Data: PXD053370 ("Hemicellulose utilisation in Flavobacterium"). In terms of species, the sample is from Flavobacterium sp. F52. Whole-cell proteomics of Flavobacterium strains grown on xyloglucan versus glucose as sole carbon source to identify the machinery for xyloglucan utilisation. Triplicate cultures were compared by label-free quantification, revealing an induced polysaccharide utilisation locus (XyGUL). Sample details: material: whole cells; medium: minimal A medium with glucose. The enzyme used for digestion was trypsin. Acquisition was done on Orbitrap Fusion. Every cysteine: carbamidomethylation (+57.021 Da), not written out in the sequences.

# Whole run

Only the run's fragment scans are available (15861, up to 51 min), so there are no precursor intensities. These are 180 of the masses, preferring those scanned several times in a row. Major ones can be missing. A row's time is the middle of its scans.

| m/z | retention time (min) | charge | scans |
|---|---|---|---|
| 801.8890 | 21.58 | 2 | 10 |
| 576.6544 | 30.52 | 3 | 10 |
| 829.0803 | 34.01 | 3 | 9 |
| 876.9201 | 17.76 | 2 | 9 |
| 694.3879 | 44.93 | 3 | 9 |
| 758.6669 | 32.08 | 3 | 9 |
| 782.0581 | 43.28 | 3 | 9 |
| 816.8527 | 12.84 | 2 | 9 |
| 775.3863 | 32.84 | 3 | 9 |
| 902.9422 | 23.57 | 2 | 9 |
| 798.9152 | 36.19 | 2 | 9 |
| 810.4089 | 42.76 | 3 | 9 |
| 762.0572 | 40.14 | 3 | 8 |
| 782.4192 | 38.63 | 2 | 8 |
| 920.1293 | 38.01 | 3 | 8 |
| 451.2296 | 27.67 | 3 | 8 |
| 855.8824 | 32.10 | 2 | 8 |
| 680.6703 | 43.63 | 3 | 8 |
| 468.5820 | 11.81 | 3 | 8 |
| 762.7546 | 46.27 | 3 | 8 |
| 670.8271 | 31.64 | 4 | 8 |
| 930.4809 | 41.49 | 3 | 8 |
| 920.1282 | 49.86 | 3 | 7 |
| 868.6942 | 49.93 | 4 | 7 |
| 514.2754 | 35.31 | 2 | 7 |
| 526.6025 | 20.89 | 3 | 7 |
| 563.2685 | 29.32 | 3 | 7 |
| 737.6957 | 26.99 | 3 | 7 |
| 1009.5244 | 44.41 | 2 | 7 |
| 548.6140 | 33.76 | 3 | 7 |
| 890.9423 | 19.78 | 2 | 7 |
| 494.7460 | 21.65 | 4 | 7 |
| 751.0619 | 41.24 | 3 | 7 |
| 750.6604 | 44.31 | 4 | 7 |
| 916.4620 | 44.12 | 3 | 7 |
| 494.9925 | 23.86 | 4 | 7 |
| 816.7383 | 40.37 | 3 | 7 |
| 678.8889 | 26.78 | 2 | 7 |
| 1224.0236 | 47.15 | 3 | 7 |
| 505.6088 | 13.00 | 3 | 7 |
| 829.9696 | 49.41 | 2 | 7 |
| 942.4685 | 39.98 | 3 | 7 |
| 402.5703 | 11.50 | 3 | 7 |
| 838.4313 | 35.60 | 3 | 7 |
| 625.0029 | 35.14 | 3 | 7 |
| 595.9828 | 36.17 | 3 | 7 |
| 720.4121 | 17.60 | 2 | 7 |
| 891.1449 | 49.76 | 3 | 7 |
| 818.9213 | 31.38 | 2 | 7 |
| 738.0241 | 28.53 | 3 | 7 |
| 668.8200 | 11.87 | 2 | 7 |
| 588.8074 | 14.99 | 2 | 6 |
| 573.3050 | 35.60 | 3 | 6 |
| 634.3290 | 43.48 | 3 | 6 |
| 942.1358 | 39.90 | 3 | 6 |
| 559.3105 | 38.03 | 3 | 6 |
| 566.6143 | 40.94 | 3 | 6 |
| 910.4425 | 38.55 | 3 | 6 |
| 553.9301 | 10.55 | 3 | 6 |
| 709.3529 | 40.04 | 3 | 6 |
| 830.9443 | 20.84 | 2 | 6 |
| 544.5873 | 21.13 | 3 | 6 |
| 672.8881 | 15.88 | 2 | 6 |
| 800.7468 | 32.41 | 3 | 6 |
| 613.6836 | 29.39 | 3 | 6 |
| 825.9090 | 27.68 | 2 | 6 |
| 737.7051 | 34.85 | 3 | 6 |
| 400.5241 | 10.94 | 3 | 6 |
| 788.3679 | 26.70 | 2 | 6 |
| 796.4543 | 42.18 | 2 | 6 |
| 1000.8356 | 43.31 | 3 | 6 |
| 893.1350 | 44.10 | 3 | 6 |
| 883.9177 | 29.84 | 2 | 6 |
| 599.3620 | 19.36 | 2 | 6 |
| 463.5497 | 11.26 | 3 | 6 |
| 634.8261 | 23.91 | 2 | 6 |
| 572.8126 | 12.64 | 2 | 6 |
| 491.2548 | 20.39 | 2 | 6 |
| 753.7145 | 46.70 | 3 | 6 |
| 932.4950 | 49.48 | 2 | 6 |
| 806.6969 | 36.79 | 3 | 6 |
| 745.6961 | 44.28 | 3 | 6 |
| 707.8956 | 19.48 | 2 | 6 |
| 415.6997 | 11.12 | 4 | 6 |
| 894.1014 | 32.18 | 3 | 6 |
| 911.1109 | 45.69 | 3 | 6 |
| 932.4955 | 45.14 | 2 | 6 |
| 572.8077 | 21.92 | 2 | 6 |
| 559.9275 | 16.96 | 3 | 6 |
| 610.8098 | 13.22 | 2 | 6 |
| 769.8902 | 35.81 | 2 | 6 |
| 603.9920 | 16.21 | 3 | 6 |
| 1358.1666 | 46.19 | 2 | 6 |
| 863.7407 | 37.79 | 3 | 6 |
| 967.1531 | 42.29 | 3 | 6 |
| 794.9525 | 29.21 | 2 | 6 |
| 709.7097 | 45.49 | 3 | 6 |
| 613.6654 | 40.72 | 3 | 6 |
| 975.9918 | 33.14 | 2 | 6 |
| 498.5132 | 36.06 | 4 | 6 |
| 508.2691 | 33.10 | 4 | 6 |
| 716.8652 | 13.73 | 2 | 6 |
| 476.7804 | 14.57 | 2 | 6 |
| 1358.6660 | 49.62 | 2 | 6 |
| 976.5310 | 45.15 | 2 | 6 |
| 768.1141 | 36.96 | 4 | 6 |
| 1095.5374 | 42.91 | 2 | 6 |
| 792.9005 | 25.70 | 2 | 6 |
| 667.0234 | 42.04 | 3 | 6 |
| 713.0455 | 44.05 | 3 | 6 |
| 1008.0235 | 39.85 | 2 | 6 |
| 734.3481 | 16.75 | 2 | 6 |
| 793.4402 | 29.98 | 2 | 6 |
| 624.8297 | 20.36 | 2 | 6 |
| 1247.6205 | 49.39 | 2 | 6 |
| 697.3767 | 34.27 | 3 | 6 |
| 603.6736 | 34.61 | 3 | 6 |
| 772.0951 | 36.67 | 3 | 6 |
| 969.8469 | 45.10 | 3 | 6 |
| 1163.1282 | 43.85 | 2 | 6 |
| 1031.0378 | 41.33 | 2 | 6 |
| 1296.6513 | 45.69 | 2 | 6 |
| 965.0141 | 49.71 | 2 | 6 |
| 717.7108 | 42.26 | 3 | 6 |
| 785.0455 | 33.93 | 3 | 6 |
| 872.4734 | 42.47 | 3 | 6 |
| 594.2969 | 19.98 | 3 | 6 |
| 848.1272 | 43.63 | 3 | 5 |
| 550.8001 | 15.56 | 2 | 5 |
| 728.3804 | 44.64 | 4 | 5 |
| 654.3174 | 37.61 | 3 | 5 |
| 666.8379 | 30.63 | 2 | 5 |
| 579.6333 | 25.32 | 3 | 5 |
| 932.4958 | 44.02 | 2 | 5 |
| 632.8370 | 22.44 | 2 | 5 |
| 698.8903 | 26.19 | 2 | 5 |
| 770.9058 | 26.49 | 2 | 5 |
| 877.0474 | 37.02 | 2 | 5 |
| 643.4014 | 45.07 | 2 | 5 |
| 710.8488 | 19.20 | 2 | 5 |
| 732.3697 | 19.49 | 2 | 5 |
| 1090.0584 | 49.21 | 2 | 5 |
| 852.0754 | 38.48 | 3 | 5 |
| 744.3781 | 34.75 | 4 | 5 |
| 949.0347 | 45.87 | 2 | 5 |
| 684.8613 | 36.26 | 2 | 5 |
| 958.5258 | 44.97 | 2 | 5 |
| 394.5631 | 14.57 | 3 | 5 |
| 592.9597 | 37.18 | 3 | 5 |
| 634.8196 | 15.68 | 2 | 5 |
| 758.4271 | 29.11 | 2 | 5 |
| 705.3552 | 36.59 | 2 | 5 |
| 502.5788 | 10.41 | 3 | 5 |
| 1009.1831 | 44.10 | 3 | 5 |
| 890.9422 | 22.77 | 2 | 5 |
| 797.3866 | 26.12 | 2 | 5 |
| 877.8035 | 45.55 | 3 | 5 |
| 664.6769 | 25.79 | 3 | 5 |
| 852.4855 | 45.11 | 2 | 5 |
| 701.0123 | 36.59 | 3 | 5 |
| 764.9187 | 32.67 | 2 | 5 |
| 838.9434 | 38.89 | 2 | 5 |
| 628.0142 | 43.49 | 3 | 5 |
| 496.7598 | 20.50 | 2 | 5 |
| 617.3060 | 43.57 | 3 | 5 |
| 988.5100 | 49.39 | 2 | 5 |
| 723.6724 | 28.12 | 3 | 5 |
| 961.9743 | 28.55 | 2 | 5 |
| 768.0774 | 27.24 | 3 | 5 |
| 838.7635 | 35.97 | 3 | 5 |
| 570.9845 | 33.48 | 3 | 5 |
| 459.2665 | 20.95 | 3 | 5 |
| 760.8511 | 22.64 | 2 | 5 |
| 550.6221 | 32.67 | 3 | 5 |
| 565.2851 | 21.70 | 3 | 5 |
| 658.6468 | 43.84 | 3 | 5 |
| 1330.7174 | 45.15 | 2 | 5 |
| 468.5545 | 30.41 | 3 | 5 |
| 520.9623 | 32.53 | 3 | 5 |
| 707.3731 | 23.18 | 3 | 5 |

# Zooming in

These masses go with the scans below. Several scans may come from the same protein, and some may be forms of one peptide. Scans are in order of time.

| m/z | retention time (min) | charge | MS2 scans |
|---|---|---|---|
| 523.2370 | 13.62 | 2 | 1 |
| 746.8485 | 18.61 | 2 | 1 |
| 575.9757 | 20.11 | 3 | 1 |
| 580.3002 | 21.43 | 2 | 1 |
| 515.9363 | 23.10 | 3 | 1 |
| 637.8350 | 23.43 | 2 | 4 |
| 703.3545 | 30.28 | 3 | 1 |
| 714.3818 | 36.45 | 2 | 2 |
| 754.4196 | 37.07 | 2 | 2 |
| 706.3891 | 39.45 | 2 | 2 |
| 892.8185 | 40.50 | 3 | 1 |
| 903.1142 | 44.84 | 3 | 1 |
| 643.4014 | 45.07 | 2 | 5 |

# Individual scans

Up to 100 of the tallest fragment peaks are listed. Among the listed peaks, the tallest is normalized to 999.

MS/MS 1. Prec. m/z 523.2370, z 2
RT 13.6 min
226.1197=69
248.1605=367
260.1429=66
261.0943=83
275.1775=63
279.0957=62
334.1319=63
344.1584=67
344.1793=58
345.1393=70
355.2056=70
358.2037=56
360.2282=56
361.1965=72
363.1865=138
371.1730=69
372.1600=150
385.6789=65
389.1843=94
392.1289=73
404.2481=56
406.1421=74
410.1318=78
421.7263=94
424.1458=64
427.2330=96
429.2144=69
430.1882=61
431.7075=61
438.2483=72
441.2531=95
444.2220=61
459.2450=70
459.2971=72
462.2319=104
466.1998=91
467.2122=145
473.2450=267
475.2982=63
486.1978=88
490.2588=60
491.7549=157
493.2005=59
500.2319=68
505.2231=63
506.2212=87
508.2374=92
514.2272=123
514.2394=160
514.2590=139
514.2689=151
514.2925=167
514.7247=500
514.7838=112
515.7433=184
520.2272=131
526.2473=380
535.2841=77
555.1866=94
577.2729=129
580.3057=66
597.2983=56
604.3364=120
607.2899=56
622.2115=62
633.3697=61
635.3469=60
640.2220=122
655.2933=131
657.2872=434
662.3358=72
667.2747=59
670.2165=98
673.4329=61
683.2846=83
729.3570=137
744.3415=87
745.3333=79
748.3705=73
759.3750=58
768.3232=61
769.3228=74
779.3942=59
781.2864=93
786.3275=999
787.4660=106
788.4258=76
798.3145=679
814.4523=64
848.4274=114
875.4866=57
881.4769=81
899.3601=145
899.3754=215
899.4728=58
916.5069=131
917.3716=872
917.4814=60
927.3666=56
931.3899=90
Ranking:
1) KMEMYDTK - 98%
Source protein: DUF1579 domain-containing protein (BB050_01633, A0AAC9CZL0, Flavobacterium anhuiense)
Peak assignments:
y2 248.1605
b2 260.1429
YD internal 279.0957
a3 361.1965
y3 363.1865
b3-H2O 371.1730
b3-NH3 372.1600
b3 389.1843
MEM internal 392.1289
y4-H2O 508.2374
precursor-H2O^2 514.2272
precursor-NH3^2 514.7247
b4 520.2272
y4 526.2473
a5 655.2933
y5 657.2872
b5 683.2846
y6-H2O 768.3232
b6-NH3 781.2864
y6 786.3275
b6 798.3145
b7 899.3601
y7 917.3716

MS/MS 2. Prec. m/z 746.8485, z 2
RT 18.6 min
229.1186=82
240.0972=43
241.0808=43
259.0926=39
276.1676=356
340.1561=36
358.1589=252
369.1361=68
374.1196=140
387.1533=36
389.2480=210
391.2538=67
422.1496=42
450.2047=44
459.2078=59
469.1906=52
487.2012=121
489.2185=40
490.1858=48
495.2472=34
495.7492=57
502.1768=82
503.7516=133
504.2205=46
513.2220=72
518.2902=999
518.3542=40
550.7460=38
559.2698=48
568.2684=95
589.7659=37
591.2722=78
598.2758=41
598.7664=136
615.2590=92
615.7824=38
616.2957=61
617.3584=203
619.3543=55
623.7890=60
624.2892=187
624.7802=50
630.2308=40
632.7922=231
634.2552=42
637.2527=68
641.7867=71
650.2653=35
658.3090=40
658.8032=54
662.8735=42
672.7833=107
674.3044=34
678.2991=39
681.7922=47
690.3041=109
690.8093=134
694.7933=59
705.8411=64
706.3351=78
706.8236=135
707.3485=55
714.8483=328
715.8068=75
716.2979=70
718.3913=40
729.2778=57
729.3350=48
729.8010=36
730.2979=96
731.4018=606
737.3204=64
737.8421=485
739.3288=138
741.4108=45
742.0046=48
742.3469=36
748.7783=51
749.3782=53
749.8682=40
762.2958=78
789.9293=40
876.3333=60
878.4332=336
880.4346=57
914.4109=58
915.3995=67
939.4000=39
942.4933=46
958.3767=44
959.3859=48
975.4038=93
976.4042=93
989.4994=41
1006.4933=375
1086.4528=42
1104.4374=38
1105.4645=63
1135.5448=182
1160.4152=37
Ranking:
1) IDEEQM(ox)NVEITR - 99%
Source protein: Uncharacterized protein (NU08_0623, A0A444W1X1, Flavobacterium anhuiense)
Peak assignments:
b2 229.1186
EE-H2O internal 241.0808
EE internal 259.0926
y2 276.1676
b3 358.1589
DEE internal 374.1196
y3 389.2480
a4 459.2078
b4-H2O 469.1906
b4 487.2012
DEEQ internal 502.1768
y8^2 503.7516
y4 518.2902
y9-H2O^2 559.2698
y9^2 568.2684
b5 615.2590
y5 617.3584
y10-H2O^2 623.7890
y10^2 632.7922
y11-CH4SO^2 658.3090
y11-NH3^2 681.7922
y11^2 690.3041
y11^2+i 690.8093
precursor-CH4SO^2 714.8483
y6 731.4018
precursor-H2O^2 737.8421
b6 762.2958
b7 876.3333
y7 878.4332
y8-CH4SO 942.4933
b8-NH3 958.3767
b8-NH3+i 959.3859
b8 975.4038
b8+i 976.4042
y8 1006.4933
b9 1104.4374
y9 1135.5448

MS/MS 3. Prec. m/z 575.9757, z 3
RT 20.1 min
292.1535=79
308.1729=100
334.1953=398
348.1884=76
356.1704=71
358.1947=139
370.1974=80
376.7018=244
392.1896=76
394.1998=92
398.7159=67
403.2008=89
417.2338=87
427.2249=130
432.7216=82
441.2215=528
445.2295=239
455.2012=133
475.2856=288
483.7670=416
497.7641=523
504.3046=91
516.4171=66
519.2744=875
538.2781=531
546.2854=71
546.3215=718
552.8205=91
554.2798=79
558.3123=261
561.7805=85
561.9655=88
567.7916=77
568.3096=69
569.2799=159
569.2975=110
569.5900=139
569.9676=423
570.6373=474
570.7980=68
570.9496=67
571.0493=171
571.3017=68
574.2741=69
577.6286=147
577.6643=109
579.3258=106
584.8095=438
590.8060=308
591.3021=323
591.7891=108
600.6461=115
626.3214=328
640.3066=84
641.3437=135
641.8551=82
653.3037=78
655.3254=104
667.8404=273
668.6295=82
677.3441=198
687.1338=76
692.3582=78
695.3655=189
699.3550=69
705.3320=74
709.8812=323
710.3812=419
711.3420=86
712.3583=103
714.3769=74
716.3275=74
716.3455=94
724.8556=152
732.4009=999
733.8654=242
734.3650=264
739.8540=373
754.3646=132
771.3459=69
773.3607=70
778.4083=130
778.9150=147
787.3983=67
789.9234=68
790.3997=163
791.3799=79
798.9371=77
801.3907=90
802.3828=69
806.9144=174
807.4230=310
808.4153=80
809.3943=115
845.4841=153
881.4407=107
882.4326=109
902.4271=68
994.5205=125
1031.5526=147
Ranking:
1) LGHHIHGEIWATNIK - 99%
Source protein: Uncharacterized protein (NU08_0623, A0A444W1X1, Flavobacterium anhuiense)
Peak assignments:
b3 308.1729
b6^2 348.1884
y6-NH3^2 358.1947
b7^2 376.7018
a4 417.2338
b4-H2O 427.2249
b8^2 441.2215
b4 445.2295
y4 475.2856
b9^2 497.7641
y13^3 519.2744
y14^3 538.2781
y5 546.3215
b5 558.3123
precursor-H2O^3 569.9676
y10^2 584.8095
b10^2 590.8060
b10^2+i 591.3021
b11^2 626.3214
y11^2 641.3437
b12-H2O^2 667.8404
b6 695.3655
y12^2 709.8812
y12^2+i 710.3812
b13-H2O^2 724.8556
y6 732.4009
b13^2 733.8654
b13^2+i 734.3650
y13^2 778.4083
y13^2+i 778.9150
b14^2 790.3997
y14^2 806.9144
y14^2+i 807.4230
y7 845.4841
b8 881.4407
b9 994.5205
y9 1031.5526

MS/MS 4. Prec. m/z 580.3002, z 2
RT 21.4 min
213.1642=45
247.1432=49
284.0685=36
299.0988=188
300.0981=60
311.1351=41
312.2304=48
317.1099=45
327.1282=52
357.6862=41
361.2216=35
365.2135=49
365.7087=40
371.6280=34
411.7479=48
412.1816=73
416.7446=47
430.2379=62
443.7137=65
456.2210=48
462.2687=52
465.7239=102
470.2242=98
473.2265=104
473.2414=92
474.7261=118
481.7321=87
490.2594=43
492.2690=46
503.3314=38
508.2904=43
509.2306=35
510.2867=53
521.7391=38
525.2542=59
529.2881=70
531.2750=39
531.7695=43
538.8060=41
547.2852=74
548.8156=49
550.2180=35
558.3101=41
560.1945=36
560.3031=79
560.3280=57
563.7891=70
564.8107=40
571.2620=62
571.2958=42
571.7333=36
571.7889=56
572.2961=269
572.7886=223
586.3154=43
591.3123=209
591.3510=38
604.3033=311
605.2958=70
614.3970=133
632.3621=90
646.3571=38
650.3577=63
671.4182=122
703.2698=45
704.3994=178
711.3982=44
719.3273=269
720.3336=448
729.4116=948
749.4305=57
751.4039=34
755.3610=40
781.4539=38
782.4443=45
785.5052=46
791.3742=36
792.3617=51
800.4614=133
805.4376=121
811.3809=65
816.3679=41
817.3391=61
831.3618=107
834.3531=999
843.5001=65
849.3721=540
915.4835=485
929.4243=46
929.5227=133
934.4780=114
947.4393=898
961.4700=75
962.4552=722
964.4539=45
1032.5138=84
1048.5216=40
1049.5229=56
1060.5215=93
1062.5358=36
Ranking:
1) VLIDDGGEVSR - 99%
Source protein: Uncharacterized protein (NU08_0623, A0A444W1X1, Flavobacterium anhuiense)
Peak assignments:
y3 361.2216
y4 490.2594
y5 547.2852
precursor-H2O^2 571.2958
precursor-NH3^2 571.7889
y6 604.3033
y7 719.3273
y8-NH3 817.3391
y8 834.3531
y9-H2O 929.4243
y9 947.4393
y10 1060.5215

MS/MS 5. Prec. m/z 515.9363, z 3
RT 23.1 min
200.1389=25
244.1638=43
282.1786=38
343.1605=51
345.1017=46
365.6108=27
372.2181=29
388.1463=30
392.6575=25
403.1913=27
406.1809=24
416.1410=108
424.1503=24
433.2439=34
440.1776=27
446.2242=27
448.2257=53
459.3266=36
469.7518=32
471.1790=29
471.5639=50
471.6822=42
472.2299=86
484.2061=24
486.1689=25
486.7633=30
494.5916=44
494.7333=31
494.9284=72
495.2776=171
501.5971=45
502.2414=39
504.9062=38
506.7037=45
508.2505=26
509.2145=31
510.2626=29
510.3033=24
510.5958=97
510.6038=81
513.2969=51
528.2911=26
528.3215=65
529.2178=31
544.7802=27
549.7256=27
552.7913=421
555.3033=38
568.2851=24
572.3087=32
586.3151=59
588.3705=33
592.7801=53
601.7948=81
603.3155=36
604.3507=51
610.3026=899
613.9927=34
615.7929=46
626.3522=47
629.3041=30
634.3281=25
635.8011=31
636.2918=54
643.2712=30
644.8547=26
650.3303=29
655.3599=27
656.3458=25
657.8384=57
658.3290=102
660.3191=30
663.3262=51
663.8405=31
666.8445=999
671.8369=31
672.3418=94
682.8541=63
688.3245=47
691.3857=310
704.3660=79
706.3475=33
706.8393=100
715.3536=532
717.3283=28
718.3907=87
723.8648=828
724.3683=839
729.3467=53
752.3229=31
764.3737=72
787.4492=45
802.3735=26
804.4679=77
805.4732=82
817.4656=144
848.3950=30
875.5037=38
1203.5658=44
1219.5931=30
Ranking:
1) VNIDDNALYRQPK - 99%
Source protein: Succinate--CoA ligase [ADP-forming] subunit beta (sucC, A0AAC9CYZ6, Flavobacterium anhuiense)
Peak assignments:
y2 244.1638
NID internal 343.1605
DDN internal 345.1017
y3 372.2181
DDNA internal 416.1410
YRQ internal 448.2257
y8-NH3^2 486.7633
y8^2 495.2776
precursor-NH3^3 510.2626
y4 528.3215
y9^2 552.7913
y10-NH3^2 601.7948
y10^2 610.3026
y11-H2O^2 657.8384
y11-NH3^2 658.3290
y11^2 666.8445
y5 691.3857
y12-NH3^2 715.3536
y12^2 723.8648
y12^2+i 724.3683
y6 804.4679
y7 875.5037
y10 1219.5931

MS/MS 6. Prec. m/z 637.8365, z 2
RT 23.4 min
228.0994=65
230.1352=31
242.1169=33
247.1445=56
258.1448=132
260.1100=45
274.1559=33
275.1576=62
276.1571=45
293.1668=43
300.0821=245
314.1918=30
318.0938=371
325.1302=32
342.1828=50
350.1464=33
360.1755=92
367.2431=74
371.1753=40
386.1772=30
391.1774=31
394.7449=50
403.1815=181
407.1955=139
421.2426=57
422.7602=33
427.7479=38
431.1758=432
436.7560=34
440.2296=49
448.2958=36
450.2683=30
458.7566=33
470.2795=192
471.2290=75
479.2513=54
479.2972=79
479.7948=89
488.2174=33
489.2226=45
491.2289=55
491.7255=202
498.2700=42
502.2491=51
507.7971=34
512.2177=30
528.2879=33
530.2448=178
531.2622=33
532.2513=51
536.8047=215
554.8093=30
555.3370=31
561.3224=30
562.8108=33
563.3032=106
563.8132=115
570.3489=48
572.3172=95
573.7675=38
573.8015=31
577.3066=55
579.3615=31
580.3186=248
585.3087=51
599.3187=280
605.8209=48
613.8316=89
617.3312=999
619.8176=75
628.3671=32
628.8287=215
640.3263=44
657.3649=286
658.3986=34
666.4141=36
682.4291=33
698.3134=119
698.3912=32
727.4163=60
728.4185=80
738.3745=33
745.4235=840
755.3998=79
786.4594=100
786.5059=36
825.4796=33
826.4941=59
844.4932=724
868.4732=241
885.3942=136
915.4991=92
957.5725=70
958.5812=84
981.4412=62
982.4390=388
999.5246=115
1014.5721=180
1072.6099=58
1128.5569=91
Ranking:
1) DSDLVSQVKQR - 99%
Peak assignments:
b3-H2O 300.0821
b3 318.0938
a4 403.1815
y7^2 422.7602
b4 431.1758
y8^2 479.2972
y8^2+i 479.7948
a5 502.2491
y9-NH3^2 528.2879
b5 530.2448
y9^2 536.8047
y10^2 580.3186
precursor-H2O^2 628.8287
y5 658.3986
y6-H2O 727.4163
y6-NH3 728.4185
y6 745.4235
y7-H2O 826.4941
y7 844.4932
y8 957.5725
y8+i 958.5812
y9 1072.6099

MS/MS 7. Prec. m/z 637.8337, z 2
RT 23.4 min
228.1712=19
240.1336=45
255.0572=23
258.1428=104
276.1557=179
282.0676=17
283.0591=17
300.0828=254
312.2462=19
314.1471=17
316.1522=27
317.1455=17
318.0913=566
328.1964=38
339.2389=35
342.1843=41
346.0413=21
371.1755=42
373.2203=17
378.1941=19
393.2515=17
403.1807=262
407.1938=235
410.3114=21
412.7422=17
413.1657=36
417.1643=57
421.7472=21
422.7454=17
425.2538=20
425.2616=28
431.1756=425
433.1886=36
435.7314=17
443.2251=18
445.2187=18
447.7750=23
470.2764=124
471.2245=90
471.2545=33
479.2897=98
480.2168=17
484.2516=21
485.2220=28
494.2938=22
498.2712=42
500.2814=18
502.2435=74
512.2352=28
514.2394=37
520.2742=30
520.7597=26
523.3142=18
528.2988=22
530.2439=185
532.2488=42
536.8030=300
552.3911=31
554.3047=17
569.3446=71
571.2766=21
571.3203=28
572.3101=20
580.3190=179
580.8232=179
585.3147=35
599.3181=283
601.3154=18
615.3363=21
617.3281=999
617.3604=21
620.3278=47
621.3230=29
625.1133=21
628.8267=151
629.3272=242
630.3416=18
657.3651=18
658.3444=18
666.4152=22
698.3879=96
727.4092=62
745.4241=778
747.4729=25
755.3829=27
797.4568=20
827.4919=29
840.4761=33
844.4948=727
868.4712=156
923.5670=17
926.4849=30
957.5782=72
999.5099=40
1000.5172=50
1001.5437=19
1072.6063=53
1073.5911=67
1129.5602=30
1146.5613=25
Same precursor as scan 6 and at about the same time. Shared peaks include that scan's b5, y6, y7, y8, y8^2, y9, y9^2 and y10^2.
Ranking:
1) DSDLVSQVKQR - 99%
Peak assignments:
VK internal 228.1712
b3-H2O 300.0828
b3 318.0913
y6^2 373.2203
a4 403.1807
b4-H2O 413.1657
y7^2 422.7454
b4 431.1756
y8^2 479.2897
b5-H2O 512.2352
y9-NH3^2 528.2988
b5 530.2439
y9^2 536.8030
y10-H2O^2 571.3203
y10^2 580.3190
y10^2+i 580.8232
precursor-H2O^2 628.8267
precursor-NH3^2 629.3272
y6-H2O 727.4092
y6 745.4241
y7 844.4948
y8 957.5782
y9 1072.6063

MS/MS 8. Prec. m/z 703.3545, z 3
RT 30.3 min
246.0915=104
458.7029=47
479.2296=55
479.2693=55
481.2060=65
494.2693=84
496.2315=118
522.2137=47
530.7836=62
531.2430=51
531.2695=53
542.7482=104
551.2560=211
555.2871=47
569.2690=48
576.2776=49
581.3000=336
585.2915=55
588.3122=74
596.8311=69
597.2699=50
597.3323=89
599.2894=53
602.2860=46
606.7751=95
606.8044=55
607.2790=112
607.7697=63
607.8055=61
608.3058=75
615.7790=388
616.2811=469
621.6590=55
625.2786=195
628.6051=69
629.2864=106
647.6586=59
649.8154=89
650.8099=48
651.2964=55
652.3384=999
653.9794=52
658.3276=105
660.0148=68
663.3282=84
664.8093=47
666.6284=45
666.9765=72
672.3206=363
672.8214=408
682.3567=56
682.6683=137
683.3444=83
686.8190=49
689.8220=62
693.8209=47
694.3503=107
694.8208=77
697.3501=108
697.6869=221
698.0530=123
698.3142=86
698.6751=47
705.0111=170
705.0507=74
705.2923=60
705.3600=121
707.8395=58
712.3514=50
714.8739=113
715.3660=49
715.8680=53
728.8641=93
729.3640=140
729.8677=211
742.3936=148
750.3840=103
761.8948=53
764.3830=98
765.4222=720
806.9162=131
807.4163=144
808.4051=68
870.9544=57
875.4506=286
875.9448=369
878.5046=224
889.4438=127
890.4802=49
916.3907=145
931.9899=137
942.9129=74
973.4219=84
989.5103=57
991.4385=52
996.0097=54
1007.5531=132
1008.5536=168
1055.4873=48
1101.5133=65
Ranking:
1) MNIHEYQGKEILASYGVR - 99%
Source protein: Succinate--CoA ligase [ADP-forming] subunit beta (sucC, A0AAC9CYZ6, Flavobacterium anhuiense)
Peak assignments:
b2 246.0915
b7^2 458.7029
y4 494.2693
b4 496.2315
b9-NH3^2 542.7482
b9^2 551.2560
y5 581.3000
y11^2 596.8311
y11^2+i 597.3323
b10-H2O^2 606.7751
b10-H2O^2+i 607.2790
b10^2 615.7790
b10^2+i 616.2811
y16^3 621.6590
b5 625.2786
y6 652.3384
b11-H2O^2 663.3282
b11^2 672.3206
b11^2+i 672.8214
precursor-H2O^3 697.3501
precursor-NH3^3 697.6869
b12^2 728.8641
b12^2+i 729.3640
b12^2+2i 729.8677
y13^2 742.3936
b13^2 764.3830
y7 765.4222
y14^2 806.9162
y14^2+i 807.4163
y15^2 875.4506
y15^2+i 875.9448
y8 878.5046
b15^2 889.4438
b7 916.3907
y16^2 931.9899
b8 973.4219
y9 1007.5531
b9 1101.5133

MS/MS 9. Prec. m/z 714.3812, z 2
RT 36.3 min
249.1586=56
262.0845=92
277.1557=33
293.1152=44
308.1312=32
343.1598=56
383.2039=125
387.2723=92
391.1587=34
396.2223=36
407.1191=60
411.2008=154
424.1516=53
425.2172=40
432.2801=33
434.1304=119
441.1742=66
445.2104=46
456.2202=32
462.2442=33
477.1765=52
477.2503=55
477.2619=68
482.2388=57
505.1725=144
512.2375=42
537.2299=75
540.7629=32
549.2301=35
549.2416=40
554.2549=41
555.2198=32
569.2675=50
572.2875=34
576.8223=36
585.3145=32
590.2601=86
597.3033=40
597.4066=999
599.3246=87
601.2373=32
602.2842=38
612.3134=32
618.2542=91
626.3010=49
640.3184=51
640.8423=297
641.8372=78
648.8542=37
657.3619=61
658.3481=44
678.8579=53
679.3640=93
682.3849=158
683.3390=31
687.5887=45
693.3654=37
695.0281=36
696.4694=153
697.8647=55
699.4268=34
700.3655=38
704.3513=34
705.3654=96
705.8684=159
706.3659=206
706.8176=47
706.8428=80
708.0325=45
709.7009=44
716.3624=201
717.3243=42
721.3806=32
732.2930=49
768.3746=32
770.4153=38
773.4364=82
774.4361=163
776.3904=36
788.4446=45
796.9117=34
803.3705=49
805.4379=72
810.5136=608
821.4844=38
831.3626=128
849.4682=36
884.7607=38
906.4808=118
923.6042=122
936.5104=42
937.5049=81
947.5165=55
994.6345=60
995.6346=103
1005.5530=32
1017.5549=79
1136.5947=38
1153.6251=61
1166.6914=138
Ranking:
1) NM(ox)GDAINVPIIVR - 99%
Source protein: a variant or close relative of Succinate--CoA ligase [ADP-forming] subunit beta (sucC, A0AAC9CYZ6, Flavobacterium anhuiense)
Peak assignments:
b2 262.0845
y3 387.2723
b4 434.1304
b5-CH4SO 441.1742
a5 477.1765
b5 505.1725
b6-CH4SO 554.2549
a6 590.2601
y5 597.4066
b6-NH3 601.2373
b6 618.2542
y12-NH3^2 648.8542
y12^2 657.3619
precursor-CH4SO^2 682.3849
y6 696.4694
precursor-NH3^2 705.8684
precursor-NH3^2+i 706.3659
b7 732.2930
a8 803.3705
y7 810.5136
b8 831.3626
y8 923.6042
y9 994.6345
y11 1166.6914

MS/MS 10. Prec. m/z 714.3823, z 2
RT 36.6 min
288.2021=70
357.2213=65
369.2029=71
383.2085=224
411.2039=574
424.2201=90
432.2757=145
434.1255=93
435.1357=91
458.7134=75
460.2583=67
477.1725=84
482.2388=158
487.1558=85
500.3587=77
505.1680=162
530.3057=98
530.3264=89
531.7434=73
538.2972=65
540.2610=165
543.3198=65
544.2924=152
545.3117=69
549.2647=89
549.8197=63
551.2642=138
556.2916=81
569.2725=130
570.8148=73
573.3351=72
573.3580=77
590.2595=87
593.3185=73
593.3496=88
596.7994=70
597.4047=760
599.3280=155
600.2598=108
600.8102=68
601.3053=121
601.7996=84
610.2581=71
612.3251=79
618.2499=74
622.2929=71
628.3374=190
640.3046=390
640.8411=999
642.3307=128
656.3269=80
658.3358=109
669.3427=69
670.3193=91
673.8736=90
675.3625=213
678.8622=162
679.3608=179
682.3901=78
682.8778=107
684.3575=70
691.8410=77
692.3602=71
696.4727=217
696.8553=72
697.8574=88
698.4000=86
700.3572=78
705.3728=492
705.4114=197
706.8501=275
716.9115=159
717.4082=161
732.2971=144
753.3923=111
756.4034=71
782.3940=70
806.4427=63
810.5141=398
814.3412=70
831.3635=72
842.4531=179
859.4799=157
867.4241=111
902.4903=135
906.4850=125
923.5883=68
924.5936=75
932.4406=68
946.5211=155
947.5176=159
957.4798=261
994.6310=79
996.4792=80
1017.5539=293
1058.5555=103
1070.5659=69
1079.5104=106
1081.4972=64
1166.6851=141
Same precursor as scan 9 and at about the same time. The peaks in common include scan 9's b7, b8, y5, y6, y7, y8, y9 and y11.
Ranking:
1) NM(ox)GDAINVPIIVR - 99%
Source protein: a variant or close relative of Succinate--CoA ligase [ADP-forming] subunit beta (sucC, A0AAC9CYZ6, Flavobacterium anhuiense)
Peak assignments:
b4 434.1255
a5 477.1725
b5-H2O 487.1558
y4 500.3587
b5 505.1680
a6 590.2595
y5 597.4047
b6 618.2499
y6 696.4727
precursor-H2O^2 705.3728
b7 732.2971
y7 810.5141
b8-NH3 814.3412
b8 831.3635
y8 923.5883
y8+i 924.5936
y9 994.6310
y11 1166.6851

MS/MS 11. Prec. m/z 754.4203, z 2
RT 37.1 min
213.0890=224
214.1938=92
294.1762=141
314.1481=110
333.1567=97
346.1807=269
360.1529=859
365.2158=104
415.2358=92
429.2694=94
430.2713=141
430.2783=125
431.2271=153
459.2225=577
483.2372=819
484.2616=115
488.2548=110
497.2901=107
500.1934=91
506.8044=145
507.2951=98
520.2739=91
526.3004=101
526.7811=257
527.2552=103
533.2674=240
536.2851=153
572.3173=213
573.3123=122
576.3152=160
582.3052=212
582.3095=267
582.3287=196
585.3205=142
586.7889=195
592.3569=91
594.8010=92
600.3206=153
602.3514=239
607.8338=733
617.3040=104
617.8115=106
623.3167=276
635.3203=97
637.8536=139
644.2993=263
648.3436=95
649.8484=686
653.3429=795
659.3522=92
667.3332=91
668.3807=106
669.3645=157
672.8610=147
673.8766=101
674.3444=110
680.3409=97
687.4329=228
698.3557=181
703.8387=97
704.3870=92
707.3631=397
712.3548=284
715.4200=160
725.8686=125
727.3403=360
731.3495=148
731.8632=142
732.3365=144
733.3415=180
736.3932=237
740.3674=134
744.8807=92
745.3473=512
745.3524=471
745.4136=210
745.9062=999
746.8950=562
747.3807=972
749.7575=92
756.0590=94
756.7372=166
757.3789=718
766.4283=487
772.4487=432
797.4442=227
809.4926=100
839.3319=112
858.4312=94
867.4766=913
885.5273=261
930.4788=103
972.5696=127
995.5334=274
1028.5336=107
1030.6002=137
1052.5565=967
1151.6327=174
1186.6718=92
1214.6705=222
Ranking:
1) RIAFNLGLSGNAFK - 99%
Source protein: Succinate--CoA ligase [ADP-forming] subunit beta (sucC, A0AAC9CYZ6, Flavobacterium anhuiense)
Peak assignments:
y2 294.1762
y3 365.2158
y5 536.2851
b11^2 572.3173
b5-NH3 585.3205
b5 602.3514
b12^2 607.8338
y6 623.3167
b13-NH3^2 672.8610
a6 687.4329
b6 715.4200
y7 736.3932
precursor-H2O^2 745.4136
precursor-NH3^2 745.9062
b7 772.4487
b8 885.5273
b9 972.5696
a12 1186.6718
b12 1214.6705

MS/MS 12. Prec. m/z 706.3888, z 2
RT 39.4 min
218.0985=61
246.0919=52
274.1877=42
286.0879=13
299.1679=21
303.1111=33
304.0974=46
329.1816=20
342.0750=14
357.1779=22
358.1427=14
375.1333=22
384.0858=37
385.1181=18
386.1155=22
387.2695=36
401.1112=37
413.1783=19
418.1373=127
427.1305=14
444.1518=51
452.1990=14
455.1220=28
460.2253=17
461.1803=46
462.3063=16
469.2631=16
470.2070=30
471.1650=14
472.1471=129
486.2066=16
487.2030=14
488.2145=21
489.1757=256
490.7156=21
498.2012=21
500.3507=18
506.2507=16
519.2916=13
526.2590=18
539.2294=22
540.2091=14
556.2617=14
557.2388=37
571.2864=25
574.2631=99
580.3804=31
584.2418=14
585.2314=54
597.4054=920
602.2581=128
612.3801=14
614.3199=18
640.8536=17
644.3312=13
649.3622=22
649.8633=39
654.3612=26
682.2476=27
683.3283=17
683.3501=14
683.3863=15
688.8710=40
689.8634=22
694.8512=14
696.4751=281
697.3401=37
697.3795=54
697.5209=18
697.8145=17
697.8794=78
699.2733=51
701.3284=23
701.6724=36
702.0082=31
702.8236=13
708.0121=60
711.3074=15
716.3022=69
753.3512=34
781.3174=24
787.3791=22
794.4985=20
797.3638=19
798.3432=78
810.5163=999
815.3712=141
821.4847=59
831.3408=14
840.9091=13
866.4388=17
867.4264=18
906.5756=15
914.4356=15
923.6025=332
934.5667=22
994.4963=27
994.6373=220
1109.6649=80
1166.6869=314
Against scan 9, this peptide measures about 15.98 Da lighter. Recurring here: that scan's y3, y5, y6, y7, y8, y9 and y11. Shifted by that mass: that scan's b2 to 246.0919, b4 to 418.1373, b5 to 489.1757, b6 to 602.2581, b7 to 716.3022.
Ranking:
1) NMGDAINVPIIVR - 99%
Source protein: a variant or close relative of Succinate--CoA ligase [ADP-forming] subunit beta (sucC, A0AAC9CYZ6, Flavobacterium anhuiense)
Peak assignments:
a2 218.0985
b2 246.0919
y2 274.1877
b3-NH3 286.0879
AIN internal 299.1679
b3 303.1111
MGD internal 304.0974
GDAI internal 357.1779
MGDA internal 375.1333
y3 387.2695
b4-NH3 401.1112
b4 418.1373
a5 461.1803
y8^2 462.3063
b5-H2O 471.1650
b5-NH3 472.1471
b5 489.1757
y4 500.3507
a6 574.2631
y5-NH3 580.3804
b6-H2O 584.2418
b6-NH3 585.2314
y5 597.4054
b6 602.2581
y12-NH3^2 640.8536
y12^2 649.3622
y6 696.4751
precursor-H2O^2 697.3795
precursor-NH3^2 697.8794
b7-NH3 699.2733
b7 716.3022
a8 787.3791
b8-H2O 797.3638
b8-NH3 798.3432
y7 810.5163
b8 815.3712
y8-NH3 906.5756
y8 923.6025
y9 994.6373
y10 1109.6649
y11 1166.6869

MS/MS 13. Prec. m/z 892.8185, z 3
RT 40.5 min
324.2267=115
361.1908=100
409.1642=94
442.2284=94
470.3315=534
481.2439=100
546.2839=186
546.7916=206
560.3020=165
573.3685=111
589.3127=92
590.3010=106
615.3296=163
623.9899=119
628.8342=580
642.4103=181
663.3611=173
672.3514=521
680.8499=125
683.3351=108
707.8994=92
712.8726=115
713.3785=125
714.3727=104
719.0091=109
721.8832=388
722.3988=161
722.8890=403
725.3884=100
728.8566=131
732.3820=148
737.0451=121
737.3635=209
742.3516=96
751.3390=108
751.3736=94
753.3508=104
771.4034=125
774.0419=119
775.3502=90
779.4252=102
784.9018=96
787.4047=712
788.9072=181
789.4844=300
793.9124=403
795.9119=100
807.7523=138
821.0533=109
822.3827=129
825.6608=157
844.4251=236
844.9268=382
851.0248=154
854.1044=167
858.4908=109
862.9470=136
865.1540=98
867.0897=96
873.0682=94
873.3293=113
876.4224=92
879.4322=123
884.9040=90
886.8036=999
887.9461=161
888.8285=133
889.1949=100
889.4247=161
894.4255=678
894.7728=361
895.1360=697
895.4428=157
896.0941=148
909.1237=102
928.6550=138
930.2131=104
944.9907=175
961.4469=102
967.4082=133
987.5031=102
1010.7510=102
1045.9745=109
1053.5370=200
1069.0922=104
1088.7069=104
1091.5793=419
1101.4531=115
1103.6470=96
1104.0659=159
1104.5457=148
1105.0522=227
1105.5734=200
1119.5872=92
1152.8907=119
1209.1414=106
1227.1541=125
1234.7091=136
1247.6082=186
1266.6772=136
Ranking:
1) RPIHVISANMHSVMNSIFATPLLK - 98%
Source protein: Uncharacterized protein (NU08_0623, A0A444W1X1, Flavobacterium anhuiense)
Peak assignments:
PLL internal 324.2267
y4 470.3315
b10^2 560.3020
b11^2 628.8342
y6 642.4103
b12^2 672.3514
b13-H2O^2 712.8726
b13-NH3^2 713.3785
b13^2 721.8832
y14^2 779.4252
b14^2 787.4047
y7 789.4844
b15^2 844.4251
b15^2+i 844.9268
b16-NH3^2 879.4322
precursor-H2O^3 886.8036
b16^2 887.9461
b19^2 1053.5370
y10 1103.6470
b20^2 1104.0659
b10 1119.5872
b22^2 1209.1414

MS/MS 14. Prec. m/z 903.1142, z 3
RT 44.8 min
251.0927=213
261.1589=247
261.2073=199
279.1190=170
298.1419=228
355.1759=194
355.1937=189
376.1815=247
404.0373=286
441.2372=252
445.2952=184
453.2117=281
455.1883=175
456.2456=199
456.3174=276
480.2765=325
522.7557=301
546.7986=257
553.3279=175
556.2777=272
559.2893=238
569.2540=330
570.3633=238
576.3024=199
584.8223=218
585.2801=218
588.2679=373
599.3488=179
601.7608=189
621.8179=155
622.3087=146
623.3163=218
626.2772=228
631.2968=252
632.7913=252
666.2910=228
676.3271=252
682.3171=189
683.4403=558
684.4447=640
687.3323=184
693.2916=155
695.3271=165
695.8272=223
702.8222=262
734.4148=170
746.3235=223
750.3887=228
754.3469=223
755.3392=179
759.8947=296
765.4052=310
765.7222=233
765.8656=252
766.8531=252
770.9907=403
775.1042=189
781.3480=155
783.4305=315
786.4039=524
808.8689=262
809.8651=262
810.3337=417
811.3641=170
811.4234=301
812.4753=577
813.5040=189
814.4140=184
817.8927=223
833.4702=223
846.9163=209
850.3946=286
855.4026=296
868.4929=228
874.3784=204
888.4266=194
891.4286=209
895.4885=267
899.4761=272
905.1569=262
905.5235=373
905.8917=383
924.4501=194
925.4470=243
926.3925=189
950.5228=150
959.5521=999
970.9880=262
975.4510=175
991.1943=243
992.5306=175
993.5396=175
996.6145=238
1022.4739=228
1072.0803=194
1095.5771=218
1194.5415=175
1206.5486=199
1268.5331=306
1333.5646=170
Ranking:
1) FIDALYNAYIGSDASM(ox)FEINPVLK - 90%
Source protein: Succinate--CoA ligase [ADP-forming] subunit beta (sucC, A0AAC9CYZ6, Flavobacterium anhuiense)
Peak assignments:
b2 261.1589
b3 376.1815
y4 456.3174
y8^2 480.2765
y5-NH3 553.3279
y5 570.3633
y6 683.4403
y7 812.4753
b8-NH3 891.4286
y8 959.5521

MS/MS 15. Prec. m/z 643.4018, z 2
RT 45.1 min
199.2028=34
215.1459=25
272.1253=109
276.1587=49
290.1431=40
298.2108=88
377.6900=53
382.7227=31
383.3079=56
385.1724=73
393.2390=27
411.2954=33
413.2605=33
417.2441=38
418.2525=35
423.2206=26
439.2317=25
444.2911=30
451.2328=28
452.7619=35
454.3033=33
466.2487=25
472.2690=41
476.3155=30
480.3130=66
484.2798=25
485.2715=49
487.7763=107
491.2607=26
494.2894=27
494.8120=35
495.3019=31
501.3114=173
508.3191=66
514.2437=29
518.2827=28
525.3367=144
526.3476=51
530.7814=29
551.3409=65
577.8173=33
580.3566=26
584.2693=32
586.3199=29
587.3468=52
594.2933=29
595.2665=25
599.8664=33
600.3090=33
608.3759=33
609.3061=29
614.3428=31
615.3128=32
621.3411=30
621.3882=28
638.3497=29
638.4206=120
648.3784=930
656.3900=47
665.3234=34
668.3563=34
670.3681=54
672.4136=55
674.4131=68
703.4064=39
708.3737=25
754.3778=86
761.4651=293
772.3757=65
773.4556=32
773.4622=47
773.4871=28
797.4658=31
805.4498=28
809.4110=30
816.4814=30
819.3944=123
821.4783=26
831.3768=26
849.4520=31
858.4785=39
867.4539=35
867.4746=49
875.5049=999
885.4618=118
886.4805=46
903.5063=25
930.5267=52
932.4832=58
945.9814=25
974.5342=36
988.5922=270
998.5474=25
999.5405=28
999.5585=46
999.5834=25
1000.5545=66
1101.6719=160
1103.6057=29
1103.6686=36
Ranking:
1) AILINIFGGIVR - 99%
Source protein: Succinate--CoA ligase [ADP-forming] subunit beta (sucC, A0AAC9CYZ6, Flavobacterium anhuiense)
Peak assignments:
b3 298.2108
b4 411.2954
y4 444.2911
ILIN internal 454.3033
y5 501.3114
b5 525.3367
y10^2 551.3409
b6-NH3 621.3882
b6 638.4206
y6 648.3784
y7 761.4651
y8-NH3 858.4785
y8 875.5049
y9 988.5922
y10 1101.6719

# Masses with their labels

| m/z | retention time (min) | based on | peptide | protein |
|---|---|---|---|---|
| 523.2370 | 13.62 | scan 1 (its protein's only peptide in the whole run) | KMEMYDTK | DUF1579 domain-containing protein (A0AAC9CZL0) (rests on one peptide) |
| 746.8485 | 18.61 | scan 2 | IDEEQM(ox)NVEITR | Uncharacterized protein (A0A444W1X1) |
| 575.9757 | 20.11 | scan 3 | LGHHIHGEIWATNIK | Uncharacterized protein (A0A444W1X1) |
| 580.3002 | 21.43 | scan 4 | VLIDDGGEVSR | Uncharacterized protein (A0A444W1X1) |
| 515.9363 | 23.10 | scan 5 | VNIDDNALYRQPK | sucC |
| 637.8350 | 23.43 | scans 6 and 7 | DSDLVSQVKQR | - |
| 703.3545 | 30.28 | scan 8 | MNIHEYQGKEILASYGVR | sucC |
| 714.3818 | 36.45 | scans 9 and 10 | NM(ox)GDAINVPIIVR | a variant or close relative of sucC |
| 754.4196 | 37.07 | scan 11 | RIAFNLGLSGNAFK | sucC |
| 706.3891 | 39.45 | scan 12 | NMGDAINVPIIVR | a variant or close relative of sucC |
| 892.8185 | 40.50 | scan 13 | RPIHVISANMHSVMNSIFATPLLK | Uncharacterized protein (A0A444W1X1) |
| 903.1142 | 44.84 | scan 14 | FIDALYNAYIGSDASM(ox)FEINPVLK | sucC |
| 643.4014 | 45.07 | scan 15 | AILINIFGGIVR | sucC |

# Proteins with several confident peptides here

- Scans 2, 3, 4 and 13: 4 peptides of Uncharacterized protein (NU08_0623, A0A444W1X1, Flavobacterium anhuiense). These scans cover residues 123-134, 160-170, 257-271 and 282-305 of its 567 residues.
- Scans 5, 8, 9, 10, 11, 12, 14 and 15: 6 peptides of Succinate--CoA ligase [ADP-forming] subunit beta (sucC, A0AAC9CYZ6, Flavobacterium anhuiense) or of its close relatives.